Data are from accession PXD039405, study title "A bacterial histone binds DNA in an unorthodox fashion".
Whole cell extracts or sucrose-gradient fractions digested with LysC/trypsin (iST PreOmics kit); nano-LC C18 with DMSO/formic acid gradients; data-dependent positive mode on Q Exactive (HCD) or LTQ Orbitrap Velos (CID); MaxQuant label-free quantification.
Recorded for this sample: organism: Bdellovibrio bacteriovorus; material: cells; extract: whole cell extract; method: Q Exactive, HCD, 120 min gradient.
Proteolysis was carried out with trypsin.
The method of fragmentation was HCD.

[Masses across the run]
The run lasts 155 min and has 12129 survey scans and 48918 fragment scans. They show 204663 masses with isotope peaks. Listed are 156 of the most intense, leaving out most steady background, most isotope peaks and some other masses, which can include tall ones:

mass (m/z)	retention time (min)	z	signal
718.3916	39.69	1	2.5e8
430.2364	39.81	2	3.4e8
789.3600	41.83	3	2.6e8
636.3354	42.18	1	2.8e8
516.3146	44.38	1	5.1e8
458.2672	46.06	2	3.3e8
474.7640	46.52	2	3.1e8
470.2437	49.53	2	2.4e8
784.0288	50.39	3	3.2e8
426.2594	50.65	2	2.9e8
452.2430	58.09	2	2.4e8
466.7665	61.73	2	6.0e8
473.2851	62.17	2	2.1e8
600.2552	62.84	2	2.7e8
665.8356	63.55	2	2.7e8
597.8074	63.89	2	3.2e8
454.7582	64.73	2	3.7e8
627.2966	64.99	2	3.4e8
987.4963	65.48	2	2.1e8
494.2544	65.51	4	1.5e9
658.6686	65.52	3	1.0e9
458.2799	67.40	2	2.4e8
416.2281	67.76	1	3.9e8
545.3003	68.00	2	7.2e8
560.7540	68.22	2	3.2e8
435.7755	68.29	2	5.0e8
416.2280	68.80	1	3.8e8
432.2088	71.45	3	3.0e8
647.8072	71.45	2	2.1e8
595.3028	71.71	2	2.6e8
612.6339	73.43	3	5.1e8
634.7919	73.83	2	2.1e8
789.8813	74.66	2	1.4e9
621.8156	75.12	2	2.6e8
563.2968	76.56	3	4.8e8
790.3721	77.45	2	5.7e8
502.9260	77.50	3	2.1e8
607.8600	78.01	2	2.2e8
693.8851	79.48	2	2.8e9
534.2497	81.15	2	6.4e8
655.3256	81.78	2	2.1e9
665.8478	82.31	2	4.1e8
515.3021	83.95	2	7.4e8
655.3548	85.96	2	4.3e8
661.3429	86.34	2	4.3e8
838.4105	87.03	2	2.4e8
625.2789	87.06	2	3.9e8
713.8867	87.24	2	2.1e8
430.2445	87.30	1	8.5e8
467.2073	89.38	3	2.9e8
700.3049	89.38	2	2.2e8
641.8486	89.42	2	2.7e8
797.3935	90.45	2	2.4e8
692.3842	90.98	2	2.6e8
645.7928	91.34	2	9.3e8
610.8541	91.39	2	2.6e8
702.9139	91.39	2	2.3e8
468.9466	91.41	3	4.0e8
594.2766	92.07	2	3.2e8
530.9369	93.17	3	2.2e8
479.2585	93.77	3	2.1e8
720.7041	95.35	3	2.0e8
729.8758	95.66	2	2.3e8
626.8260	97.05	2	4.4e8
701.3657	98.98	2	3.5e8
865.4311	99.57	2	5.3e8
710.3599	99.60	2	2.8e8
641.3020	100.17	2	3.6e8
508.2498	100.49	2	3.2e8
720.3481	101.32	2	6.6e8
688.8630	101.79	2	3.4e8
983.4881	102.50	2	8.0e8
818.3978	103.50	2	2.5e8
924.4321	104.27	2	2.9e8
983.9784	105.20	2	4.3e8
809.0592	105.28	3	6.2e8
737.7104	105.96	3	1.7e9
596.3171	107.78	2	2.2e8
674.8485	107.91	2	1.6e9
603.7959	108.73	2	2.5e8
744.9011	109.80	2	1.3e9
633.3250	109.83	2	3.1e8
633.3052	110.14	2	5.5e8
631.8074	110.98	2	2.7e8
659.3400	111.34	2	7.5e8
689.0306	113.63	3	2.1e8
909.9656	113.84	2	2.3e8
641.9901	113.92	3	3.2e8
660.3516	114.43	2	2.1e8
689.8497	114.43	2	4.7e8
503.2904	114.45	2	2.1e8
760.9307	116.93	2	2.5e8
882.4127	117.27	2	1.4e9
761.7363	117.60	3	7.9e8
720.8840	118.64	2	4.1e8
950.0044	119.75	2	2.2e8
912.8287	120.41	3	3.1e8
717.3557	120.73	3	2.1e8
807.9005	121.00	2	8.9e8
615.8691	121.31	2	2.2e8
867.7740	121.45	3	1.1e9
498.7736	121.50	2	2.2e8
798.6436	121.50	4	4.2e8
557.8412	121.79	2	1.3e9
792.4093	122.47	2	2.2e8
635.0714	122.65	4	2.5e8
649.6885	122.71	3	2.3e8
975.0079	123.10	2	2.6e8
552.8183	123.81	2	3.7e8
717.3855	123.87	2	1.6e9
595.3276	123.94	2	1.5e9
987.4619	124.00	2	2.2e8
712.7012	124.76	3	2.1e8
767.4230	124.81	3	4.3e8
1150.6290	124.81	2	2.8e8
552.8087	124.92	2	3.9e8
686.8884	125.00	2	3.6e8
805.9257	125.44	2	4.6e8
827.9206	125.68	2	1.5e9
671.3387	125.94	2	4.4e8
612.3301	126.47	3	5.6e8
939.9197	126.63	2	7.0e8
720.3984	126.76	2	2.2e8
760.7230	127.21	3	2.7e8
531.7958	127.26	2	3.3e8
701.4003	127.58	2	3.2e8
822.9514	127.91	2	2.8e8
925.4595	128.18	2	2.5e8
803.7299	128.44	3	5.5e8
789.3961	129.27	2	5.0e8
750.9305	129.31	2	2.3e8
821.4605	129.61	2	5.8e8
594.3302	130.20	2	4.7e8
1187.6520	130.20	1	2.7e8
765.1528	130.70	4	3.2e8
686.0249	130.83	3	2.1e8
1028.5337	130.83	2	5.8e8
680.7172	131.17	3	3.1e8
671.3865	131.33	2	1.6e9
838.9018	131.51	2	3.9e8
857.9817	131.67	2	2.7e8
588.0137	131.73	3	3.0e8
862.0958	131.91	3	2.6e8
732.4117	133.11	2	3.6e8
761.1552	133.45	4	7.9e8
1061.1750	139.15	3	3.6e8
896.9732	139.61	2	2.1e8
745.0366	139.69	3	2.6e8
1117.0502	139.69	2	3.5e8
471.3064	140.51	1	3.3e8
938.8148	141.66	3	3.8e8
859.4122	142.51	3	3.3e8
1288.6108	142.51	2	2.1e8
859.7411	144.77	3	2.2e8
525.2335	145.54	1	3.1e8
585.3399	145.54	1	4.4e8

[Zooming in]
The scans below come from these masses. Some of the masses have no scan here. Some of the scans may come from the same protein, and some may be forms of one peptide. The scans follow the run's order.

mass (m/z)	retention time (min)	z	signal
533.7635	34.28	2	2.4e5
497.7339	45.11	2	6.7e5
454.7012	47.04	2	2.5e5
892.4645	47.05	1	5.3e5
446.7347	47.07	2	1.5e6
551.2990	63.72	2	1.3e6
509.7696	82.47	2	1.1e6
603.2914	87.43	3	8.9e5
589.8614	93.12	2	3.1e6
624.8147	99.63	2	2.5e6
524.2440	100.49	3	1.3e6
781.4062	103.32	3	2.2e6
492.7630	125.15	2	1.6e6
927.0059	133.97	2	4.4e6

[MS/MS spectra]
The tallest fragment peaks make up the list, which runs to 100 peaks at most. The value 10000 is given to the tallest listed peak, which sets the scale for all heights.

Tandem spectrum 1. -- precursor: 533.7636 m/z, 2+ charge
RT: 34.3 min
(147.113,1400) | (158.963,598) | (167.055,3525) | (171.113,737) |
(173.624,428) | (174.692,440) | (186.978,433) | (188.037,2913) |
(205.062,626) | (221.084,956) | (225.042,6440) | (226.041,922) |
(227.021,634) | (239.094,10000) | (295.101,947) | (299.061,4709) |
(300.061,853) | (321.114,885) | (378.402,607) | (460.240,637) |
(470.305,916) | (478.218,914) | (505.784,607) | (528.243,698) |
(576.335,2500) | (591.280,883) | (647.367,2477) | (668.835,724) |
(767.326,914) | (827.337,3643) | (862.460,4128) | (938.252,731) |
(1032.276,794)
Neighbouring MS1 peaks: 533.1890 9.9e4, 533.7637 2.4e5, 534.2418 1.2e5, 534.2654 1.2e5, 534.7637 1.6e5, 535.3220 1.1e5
Putative IDs: {"GM(+15.99)GSAATSAAVK": 0.90}
From: Uncharacterized protein (Bd0082, Q6MRJ7)
Interpreted peaks:
ion	m/z
y1 +K	147.113
y6	576.335
y7 +A	647.367
y10 +GSA	862.460
b2 +GM(+15.99)	205.062
b7-CH4SO	528.243

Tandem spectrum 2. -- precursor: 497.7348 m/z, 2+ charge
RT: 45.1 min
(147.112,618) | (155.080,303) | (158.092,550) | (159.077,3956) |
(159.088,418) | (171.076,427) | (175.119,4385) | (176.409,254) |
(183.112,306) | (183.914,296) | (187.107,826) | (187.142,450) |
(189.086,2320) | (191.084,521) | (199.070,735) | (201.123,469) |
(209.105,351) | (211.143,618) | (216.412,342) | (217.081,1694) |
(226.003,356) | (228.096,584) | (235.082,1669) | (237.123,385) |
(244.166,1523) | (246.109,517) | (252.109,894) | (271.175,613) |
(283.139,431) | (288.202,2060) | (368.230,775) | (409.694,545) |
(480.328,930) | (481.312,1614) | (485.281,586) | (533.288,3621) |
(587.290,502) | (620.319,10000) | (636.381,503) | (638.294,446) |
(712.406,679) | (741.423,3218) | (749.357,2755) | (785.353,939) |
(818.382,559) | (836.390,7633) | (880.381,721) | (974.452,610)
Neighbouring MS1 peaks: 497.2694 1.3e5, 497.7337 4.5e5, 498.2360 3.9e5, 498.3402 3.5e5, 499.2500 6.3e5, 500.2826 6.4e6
Putative IDs: {"SASESGGMLR": 0.99}
From: Uncharacterized protein (Bd0082, Q6MRJ7)
Interpreted peaks:
ion	m/z
y1 +R	175.119
y2 +L	288.202
y5 +GGM	533.288
y6 +S	620.319
y7 +E	749.357
y8 +S	836.390
b2 +SA	159.077
b3 +S	246.109
y1-NH3	158.092
y2-NH3	271.175
y8-H2O	818.382
y8-H2O++	409.694
b3-H2O	228.096
int SE-CO	189.086
int SE-H2O	199.070
int SE	217.081

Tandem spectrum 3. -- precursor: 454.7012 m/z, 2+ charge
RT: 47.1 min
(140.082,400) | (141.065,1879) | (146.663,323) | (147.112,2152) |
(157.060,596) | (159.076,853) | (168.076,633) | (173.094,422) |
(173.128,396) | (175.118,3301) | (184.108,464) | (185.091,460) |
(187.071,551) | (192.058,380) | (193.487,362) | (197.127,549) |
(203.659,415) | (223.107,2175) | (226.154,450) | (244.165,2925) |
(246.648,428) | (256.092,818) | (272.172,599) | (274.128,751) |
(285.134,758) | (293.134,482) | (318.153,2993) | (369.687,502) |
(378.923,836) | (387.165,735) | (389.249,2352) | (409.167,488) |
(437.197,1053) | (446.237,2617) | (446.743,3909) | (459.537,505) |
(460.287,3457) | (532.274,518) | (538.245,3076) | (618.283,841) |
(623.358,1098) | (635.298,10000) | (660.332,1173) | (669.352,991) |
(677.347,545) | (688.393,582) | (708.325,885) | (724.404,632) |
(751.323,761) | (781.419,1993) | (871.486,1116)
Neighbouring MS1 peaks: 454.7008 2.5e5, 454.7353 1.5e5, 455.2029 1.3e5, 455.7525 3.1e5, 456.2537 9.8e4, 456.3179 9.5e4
Putative IDs: {"ASDPTMMR": 0.90}
From: Molecular chaperone, Hsp70 family (hsp, Q6MI83)
Interpreted peaks:
ion	m/z
y1 +R	175.118
y3 +MM	437.197
y4 +T	538.245
y5 +P	635.298
y5++	318.153
b2 +AS	159.076
b2-H2O	141.065
b3-H2O	256.092

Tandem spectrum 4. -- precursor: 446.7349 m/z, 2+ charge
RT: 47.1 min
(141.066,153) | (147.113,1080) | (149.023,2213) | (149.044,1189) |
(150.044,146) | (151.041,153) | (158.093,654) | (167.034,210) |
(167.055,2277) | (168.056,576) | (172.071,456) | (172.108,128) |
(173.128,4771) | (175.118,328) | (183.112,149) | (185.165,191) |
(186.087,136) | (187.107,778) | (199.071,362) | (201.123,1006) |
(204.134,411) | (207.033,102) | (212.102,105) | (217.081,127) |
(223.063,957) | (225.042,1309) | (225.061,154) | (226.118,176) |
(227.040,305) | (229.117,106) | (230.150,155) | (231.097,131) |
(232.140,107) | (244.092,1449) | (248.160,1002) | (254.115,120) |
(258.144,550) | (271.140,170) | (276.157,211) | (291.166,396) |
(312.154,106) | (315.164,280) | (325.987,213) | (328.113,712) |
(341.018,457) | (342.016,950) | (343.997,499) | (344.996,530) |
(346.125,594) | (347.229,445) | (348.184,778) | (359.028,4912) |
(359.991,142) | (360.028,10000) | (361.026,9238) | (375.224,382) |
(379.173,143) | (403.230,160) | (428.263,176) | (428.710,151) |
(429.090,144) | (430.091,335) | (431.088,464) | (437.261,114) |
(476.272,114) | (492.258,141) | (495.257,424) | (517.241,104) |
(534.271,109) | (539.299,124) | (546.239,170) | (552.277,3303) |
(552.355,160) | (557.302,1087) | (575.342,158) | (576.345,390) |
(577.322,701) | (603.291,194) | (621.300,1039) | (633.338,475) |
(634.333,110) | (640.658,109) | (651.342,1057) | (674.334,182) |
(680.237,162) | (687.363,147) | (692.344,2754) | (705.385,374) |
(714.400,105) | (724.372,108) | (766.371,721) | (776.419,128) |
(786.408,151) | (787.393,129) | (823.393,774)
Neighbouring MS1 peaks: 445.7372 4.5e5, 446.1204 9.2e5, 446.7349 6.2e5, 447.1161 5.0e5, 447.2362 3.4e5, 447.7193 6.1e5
Putative IDs: {"SLDTEVTK": 0.99}
From: Molecular chaperone, Hsp70 family (hsp, Q6MI83)
Interpreted peaks:
ion	m/z
y1 +K	147.113
y2 +T	248.160
y3 +V	347.229
y4 +E	476.272
y5 +T	577.322
y6 +D	692.344
b2 +SL	201.123
b5 +DTE	546.239
y2-H2O	230.150
y6-H2O	674.334
b2-H2O	183.112
a2	173.128
Probable co-eluting peptide: AGDVGFGSGK/2 at m/z 447.72, with y2 204.134, b3 244.092, y3 291.166, y5 495.257, y6 552.277, y7 651.342, y8 766.371, y9 823.393

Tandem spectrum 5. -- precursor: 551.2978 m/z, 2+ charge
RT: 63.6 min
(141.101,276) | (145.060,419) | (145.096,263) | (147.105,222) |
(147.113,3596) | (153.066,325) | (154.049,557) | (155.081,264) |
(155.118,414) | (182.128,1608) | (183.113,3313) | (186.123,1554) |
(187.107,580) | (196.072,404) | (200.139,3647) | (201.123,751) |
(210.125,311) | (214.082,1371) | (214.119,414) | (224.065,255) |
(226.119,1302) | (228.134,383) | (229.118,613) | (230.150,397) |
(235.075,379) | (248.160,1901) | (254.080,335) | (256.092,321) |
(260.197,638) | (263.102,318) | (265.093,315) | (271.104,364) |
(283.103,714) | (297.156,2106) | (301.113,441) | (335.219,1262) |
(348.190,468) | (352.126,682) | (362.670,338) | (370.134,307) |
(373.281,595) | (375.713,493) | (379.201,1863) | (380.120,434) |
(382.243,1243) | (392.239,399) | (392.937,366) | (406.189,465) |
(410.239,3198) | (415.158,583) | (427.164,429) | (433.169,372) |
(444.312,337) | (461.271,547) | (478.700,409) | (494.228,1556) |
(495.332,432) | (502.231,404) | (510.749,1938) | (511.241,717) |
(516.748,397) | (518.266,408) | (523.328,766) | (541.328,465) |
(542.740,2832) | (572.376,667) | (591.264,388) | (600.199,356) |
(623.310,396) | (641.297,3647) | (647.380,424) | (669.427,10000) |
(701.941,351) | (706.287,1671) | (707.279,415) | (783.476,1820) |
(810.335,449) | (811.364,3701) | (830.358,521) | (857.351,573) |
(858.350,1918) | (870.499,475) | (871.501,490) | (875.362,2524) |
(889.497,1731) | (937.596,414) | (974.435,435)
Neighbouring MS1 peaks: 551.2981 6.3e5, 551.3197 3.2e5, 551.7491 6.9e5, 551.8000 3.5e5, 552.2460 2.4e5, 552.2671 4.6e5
Putative IDs: {"GSSSNPGAALLK": 0.99}
From: Uncharacterized protein (Bd0082, Q6MRJ7)
Interpreted peaks:
ion	m/z
y1 +K	147.113
y2 +L	260.197
y3 +L	373.281
y4 +A	444.312
y6 +GA	572.376
y7 +P	669.427
y7++	335.219
y8 +N	783.476
y8++	392.239
y9 +S	870.499
b2 +GS	145.060
b5 +SSN	433.169
b3-H2O	214.082
b4-H2O	301.113
b5-H2O	415.158
int PGA	226.119
int PGAA	297.156
int PGAAL	410.239
y9 M+1	871.501

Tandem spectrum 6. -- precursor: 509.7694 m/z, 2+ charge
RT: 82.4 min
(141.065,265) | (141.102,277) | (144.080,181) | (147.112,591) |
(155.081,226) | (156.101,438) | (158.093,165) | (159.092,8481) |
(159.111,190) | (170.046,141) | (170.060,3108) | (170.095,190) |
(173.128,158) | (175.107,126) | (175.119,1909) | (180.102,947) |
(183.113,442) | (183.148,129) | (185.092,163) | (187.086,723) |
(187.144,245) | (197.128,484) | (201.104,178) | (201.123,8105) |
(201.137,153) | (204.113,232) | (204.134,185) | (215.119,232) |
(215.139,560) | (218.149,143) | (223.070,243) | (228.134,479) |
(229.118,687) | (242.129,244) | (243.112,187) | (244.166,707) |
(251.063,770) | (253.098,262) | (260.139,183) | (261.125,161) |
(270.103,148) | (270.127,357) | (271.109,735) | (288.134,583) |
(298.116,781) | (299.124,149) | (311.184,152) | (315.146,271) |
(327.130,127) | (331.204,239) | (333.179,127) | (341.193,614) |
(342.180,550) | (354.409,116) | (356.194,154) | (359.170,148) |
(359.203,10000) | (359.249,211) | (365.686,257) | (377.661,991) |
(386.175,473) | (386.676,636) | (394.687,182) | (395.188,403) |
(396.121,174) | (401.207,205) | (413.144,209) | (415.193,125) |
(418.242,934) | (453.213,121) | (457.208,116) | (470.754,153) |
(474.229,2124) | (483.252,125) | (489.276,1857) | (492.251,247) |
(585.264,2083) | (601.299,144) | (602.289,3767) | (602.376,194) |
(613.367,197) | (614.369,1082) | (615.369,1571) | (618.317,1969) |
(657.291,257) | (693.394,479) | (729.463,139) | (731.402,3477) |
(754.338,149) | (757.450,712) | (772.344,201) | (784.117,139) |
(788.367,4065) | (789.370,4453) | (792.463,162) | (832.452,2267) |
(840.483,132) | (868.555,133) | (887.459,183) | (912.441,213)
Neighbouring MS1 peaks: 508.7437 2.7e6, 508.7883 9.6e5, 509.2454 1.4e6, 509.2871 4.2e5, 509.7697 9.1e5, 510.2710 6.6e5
Putative IDs: {"WTLEASGVR": 0.99}
From: Uncharacterized protein (Bd0082, Q6MRJ7)
Interpreted peaks:
ion	m/z
y1 +R	175.119
y3 +GV	331.204
y4 +S	418.242
y5 +A	489.276
y6 +E	618.317
y7 +L	731.402
y8 +T	832.452
b2 +WT	288.134
b5 +LEA	601.299
y1-NH3	158.093
y4-NH3	401.207
b2-H2O	270.127
a2	260.139
imm. W	159.092
Probable co-eluting peptide: DIWQDPSR/2 at m/z 508.74, with b2 229.118, y3 359.203, y4 474.229, y5 602.289, y6 788.367

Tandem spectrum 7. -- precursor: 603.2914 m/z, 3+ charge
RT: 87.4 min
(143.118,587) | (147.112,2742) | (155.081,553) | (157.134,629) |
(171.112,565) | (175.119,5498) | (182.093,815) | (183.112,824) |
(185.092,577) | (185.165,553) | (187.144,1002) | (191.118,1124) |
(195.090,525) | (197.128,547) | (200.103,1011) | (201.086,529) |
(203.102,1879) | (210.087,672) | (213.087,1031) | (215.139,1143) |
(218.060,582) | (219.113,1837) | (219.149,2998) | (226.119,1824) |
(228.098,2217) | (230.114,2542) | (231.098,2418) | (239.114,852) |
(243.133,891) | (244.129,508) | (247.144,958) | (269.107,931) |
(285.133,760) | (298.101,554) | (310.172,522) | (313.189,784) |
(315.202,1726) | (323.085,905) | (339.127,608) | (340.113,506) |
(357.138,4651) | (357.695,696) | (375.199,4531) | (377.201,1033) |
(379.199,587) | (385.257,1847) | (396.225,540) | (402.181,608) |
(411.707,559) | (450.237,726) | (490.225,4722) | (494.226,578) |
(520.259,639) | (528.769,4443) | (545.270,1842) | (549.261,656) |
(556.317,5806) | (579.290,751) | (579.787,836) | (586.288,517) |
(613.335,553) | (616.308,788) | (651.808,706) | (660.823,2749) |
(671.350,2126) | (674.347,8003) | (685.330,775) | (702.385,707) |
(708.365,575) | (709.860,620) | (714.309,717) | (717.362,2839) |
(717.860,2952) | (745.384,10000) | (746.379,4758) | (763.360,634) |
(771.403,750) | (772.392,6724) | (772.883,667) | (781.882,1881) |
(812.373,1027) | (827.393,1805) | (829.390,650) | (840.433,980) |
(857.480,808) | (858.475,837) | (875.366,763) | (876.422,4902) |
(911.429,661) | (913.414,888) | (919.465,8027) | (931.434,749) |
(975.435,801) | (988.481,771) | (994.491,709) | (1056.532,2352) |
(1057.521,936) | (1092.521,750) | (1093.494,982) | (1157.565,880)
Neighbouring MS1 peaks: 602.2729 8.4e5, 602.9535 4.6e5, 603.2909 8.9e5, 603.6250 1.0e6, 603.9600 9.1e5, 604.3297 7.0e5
Putative IDs: {"GSTEIYTHFTDGNPIR": 0.99}
From: Uncharacterized protein (Bd0082, Q6MRJ7)
Interpreted peaks:
ion	m/z
y1 +R	175.119
y3 +PI	385.257
y5 +GN	556.317
y6 +D	671.350
y7 +T	772.392
y8 +F	919.465
y9 +H	1056.532
y9++	528.769
y10 +T	1157.565
y10++	579.290
y11++ +Y	660.823
y12++ +I	717.362
y13++ +E	781.882
y9-NH3++	520.259
y11-H2O++	651.808
y12-H2O++	708.365
y13-H2O++	772.883
b3-H2O	228.098
b4-H2O	357.138
int YTH	402.181
y10++ M+1	579.787
y12++ M+1	717.860

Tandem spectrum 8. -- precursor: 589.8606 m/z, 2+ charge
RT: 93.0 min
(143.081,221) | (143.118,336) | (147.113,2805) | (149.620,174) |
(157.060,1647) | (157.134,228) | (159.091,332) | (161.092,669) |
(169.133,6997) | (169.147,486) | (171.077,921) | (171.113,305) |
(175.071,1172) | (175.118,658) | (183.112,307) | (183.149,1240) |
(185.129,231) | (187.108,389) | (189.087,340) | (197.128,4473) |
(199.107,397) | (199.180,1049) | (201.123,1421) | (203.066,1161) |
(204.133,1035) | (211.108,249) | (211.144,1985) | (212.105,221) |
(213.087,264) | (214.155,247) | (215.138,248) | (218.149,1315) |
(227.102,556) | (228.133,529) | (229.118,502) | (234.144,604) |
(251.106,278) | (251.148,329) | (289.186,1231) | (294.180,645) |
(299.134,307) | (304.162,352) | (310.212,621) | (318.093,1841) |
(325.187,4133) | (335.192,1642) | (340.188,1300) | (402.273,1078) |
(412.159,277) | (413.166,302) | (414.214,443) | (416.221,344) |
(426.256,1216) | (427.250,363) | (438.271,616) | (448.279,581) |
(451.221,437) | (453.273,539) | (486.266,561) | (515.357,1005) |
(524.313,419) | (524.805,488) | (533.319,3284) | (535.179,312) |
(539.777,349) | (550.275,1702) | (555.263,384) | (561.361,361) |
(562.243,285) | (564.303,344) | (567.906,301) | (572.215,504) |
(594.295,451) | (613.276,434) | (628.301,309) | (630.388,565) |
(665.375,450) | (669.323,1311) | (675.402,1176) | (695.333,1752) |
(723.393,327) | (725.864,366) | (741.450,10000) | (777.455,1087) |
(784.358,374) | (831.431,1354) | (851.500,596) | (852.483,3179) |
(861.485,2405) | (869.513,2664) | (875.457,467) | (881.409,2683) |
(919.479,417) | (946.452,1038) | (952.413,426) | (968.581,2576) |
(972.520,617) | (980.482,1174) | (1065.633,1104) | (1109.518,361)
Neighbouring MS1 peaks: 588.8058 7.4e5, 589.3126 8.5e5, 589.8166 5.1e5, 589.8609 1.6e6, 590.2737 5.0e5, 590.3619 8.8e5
Putative IDs: {"IPVQPELLAAK": 0.99}
From: Uncharacterized protein (Bd0082, Q6MRJ7)
Interpreted peaks:
ion	m/z
y1 +K	147.113
y2 +A	218.149
y3 +A	289.186
y4 +L	402.273
y5 +L	515.357
y7 +PE	741.450
y8 +Q	869.513
y9 +V	968.581
y10 +P	1065.633
y10++	533.319
b2 +IP	211.144
b3 +V	310.212
b4 +Q	438.271
b7 +PEL	777.455
y2-NH3	201.123
y8-H2O	851.500
y8-NH3	852.483
y8-H2O++	426.256
y10-H2O++	524.313
y10-NH3++	524.805
a2	183.149
int PVQ	325.187
int PEL	340.188
int PELL	453.273

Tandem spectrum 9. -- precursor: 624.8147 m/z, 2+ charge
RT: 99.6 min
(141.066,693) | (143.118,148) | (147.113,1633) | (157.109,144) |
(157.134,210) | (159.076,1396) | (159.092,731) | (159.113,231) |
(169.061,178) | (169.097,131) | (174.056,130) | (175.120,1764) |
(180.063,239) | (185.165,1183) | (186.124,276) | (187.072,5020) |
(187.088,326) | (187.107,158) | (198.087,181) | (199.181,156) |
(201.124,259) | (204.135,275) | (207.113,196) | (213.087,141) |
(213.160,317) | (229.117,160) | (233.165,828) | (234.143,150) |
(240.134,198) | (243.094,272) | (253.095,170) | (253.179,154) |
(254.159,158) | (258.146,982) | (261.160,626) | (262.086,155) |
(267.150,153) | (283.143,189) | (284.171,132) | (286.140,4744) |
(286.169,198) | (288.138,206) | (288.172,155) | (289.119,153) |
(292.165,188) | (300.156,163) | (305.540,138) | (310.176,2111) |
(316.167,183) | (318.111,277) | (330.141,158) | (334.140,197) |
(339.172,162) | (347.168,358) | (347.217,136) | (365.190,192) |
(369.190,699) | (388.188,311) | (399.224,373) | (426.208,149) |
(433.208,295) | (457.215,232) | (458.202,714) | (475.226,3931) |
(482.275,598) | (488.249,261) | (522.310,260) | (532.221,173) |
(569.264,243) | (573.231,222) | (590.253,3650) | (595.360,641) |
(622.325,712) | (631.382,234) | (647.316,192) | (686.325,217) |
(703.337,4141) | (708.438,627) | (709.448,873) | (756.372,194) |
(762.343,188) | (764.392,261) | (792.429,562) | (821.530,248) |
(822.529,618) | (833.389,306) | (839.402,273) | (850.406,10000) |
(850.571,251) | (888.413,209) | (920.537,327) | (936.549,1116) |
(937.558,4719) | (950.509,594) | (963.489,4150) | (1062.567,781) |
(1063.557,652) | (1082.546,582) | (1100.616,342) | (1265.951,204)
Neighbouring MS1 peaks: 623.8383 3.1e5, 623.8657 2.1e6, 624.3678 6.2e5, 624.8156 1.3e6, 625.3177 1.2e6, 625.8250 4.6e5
Putative IDs: {"GEVIFLDQGDR": 0.99}
From: Uncharacterized protein (Bd0082, Q6MRJ7)
Interpreted peaks:
ion	m/z
y1 +R	175.120
y3 +GD	347.168
y4 +Q	475.226
y5 +D	590.253
y6 +L	703.337
y7 +F	850.406
y8 +I	963.489
y9 +V	1062.567
b2 +GE	187.072
b3 +V	286.140
b4 +I	399.224
y1-H2O	157.109
y3-NH3	330.141
y4-H2O	457.215
y4-NH3	458.202
y5-NH3	573.231
b2-H2O	169.061
a2	159.076
a3	258.146
int VI-CO	185.165
int EV-CO	201.124
int VI	213.160
int EV	229.117
int IF-CO	233.165
int IF	261.160
Probable co-eluting peptide: RPDLILLDYK/2 at m/z 623.36, with y1 147.113, b2 254.159, y2 310.176, b3 369.190, b4 482.275, b5 595.360, b6 708.438, b7 821.530, b8 936.549

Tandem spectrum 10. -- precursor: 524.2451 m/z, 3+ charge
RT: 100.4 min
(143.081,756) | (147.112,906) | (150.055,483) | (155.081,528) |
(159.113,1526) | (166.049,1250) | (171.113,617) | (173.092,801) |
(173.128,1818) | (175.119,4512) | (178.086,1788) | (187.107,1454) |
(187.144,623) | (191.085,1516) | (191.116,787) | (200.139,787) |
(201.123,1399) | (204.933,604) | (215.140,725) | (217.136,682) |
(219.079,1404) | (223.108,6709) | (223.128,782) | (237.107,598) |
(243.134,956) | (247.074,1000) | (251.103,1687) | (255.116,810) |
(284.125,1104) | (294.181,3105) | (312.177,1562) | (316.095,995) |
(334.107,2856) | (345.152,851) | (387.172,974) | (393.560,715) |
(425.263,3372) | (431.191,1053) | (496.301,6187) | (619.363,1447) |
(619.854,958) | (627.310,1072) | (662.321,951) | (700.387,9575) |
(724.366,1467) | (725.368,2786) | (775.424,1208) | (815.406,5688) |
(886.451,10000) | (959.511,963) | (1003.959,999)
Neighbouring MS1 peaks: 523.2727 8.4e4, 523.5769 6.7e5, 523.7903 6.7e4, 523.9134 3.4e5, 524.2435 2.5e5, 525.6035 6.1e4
Putative IDs: {"YSMDSVADGFALHR at M+2": 0.99}
From: Molecular chaperone, Hsp70 family (hsp, Q6MI83)
Interpreted peaks:
ion	m/z
y1 +R	175.119
y2 +H	312.177
y3 +L	425.263
y4 +A	496.301
y6 +GF	700.387
y7 +D	815.406
y8 +A	886.451
b2 +YS	251.103
a2	223.108
int SV-CO	159.113
int VA	171.113
int SV	187.107
int SM-CO	191.085
int SM	219.079
int MD	247.074
int SMD-H2O	316.095
int SMD	334.107

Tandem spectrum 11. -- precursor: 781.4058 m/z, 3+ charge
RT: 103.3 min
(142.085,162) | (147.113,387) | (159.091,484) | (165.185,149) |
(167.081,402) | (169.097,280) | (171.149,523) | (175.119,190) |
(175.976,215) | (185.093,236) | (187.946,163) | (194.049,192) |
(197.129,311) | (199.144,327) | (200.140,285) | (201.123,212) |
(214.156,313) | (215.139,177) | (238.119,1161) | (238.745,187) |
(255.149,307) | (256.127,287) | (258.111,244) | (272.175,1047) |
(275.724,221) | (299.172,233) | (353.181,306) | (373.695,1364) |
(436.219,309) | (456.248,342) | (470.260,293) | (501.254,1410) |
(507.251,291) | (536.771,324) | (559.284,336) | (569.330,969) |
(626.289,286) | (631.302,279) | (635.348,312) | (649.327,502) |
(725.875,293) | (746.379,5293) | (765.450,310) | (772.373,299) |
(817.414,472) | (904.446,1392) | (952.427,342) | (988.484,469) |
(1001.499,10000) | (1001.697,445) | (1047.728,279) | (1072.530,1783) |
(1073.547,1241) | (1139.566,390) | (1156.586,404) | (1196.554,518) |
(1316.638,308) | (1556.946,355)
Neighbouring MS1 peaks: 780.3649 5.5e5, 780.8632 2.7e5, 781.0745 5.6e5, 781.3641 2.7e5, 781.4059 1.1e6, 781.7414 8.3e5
Putative IDs: {"VVEQITLDGSNIAPSAPAAASSSR at M+1": 0.99}
From: Uncharacterized protein (Bd0082, Q6MRJ7)
Interpreted peaks:
ion	m/z
y1 +R	175.119
y4 +SSS	436.219
y5 +A	507.251
y7 +AA	649.327
y8 +P	746.379
y8++	373.695
y9 +A	817.414
y10 +S	904.446
y11 +P	1001.499
y11++	501.254
y12 +A	1072.530
y12++	536.771
b2 +VV	199.144
b4 +EQ	456.248
b5 +I	569.330
b11	1156.586
b7-H2O	765.450
b11-NH3	1139.566
a2	171.149
int PS-H2O	167.081
int AP	169.097
int PS	185.093
int IT-H2O	197.129
int IT	215.139
int APS-H2O	238.119
int APS	256.127
int NIA	299.172
int PSAP	353.181
int VEQI	470.260

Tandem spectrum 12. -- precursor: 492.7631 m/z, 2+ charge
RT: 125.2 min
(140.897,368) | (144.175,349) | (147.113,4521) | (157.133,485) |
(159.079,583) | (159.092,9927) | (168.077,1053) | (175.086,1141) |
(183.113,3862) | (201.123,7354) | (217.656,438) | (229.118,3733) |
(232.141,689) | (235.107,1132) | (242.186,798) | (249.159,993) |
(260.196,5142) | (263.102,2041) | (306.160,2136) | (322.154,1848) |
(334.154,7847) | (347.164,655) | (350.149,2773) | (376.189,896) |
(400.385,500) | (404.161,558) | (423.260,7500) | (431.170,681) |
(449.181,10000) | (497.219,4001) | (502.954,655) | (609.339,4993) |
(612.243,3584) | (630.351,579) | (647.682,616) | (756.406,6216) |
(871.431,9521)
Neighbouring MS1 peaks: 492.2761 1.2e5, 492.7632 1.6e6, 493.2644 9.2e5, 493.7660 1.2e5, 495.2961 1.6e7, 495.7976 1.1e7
Putative IDs: {"IDFWYLK": 0.99}
From: Uncharacterized protein (Bd0082, Q6MRJ7)
Interpreted peaks:
ion	m/z
y1 +K	147.113
y2 +L	260.196
y3 +Y	423.260
y4 +W	609.339
y5 +F	756.406
y6 +D	871.431
b2 +ID	229.118
b3 +F	376.189
y2-H2O	242.186
a2	201.123
int DF-CO	235.107
int DF	263.102
int FW-CO	306.160
int WY-CO	322.154
int FW	334.154
int WY	350.149
int DFW	449.181
int FWY	497.219
int DFWY	612.243
imm. W	159.092

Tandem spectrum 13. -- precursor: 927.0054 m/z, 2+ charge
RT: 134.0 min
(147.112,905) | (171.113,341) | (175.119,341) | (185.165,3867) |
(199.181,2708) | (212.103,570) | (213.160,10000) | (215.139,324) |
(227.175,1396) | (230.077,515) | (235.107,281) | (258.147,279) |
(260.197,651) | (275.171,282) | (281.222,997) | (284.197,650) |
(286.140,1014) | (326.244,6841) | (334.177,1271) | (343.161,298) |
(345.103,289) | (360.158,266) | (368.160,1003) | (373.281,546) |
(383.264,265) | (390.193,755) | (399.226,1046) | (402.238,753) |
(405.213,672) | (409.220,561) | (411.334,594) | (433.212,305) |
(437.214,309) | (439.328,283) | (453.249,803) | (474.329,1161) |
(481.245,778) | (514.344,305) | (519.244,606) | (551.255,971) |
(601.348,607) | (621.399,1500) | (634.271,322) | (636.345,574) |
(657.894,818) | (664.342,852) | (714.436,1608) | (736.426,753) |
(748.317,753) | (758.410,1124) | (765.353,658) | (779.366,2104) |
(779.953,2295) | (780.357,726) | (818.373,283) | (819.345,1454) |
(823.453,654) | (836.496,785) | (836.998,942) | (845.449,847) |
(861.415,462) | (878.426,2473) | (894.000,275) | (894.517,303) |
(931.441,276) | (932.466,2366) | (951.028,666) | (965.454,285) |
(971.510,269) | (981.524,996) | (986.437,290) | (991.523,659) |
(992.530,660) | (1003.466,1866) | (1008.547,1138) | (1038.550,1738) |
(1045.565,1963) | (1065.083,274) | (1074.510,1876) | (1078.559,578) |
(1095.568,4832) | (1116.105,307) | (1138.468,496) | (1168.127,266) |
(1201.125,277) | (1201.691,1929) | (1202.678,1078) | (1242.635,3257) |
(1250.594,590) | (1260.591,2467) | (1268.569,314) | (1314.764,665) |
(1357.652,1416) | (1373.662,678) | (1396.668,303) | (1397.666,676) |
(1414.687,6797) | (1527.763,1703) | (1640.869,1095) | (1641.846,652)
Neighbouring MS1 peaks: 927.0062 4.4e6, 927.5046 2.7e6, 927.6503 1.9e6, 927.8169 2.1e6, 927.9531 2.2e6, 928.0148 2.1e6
Putative IDs: {"IVLIGDFGGGTSDFTLIK": 0.99}
From: Molecular chaperone, Hsp70 family (hsp, Q6MI83)
Interpreted peaks:
ion	m/z
y1 +K	147.112
y2 +I	260.197
y3 +L	373.281
y4 +T	474.329
y5 +F	621.399
y6 +D	736.426
y7 +S	823.453
y9 +GT	981.524
y10 +G	1038.550
y11 +G	1095.568
y12 +F	1242.635
y13 +D	1357.652
y14 +G	1414.687
y15 +I	1527.763
y16 +L	1640.869
b2 +IV	213.160
b3 +L	326.244
b4 +I	439.328
y14-H2O	1396.668
y14-NH3	1397.666
a2	185.165
a4	411.334
int IG	171.113
int LI-CO	199.181
int TL	215.139
int LI	227.175
int LIG	284.197
int IGD	286.140
int VLIG	383.264
int LIGD	399.226
int IGDF	433.212

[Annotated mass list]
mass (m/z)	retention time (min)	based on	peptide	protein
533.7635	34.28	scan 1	GM(+15.99)GSAATSAAVK	Uncharacterized protein (Q6MRJ7)
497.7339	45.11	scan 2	SASESGGMLR	Uncharacterized protein (Q6MRJ7)
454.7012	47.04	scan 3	ASDPTMMR	hsp
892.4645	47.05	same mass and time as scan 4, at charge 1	SLDTEVTK	hsp
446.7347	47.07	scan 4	SLDTEVTK	hsp
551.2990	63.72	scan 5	GSSSNPGAALLK	Uncharacterized protein (Q6MRJ7)
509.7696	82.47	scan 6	WTLEASGVR	Uncharacterized protein (Q6MRJ7)
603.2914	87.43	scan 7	GSTEIYTHFTDGNPIR	Uncharacterized protein (Q6MRJ7)
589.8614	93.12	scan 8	IPVQPELLAAK	Uncharacterized protein (Q6MRJ7)
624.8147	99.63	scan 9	GEVIFLDQGDR	Uncharacterized protein (Q6MRJ7)
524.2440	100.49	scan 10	YSMDSVADGFALHR at M+2	hsp
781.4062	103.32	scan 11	VVEQITLDGSNIAPSAPAAASSSR at M+1	Uncharacterized protein (Q6MRJ7)
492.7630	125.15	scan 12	IDFWYLK	Uncharacterized protein (Q6MRJ7)
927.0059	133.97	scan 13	IVLIGDFGGGTSDFTLIK	hsp

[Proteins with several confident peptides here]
- Scans 1, 2, 5, 6, 7, 8, 9, 11 and 12: 9 peptides of Uncharacterized protein (Bd0082, Q6MRJ7). These scans cover residues 61-67, 69-84, 107-115, 205-215, 365-376, 429-438, 484-495, 507-530 and 670-680 of its 685 residues.
- Scans 3, 4, 10 and 13: 4 peptides of Molecular chaperone, Hsp70 family (hsp, Q6MI83). These scans cover residues 36-43, 116-123, 132-145 and 180-197 of its 429 residues.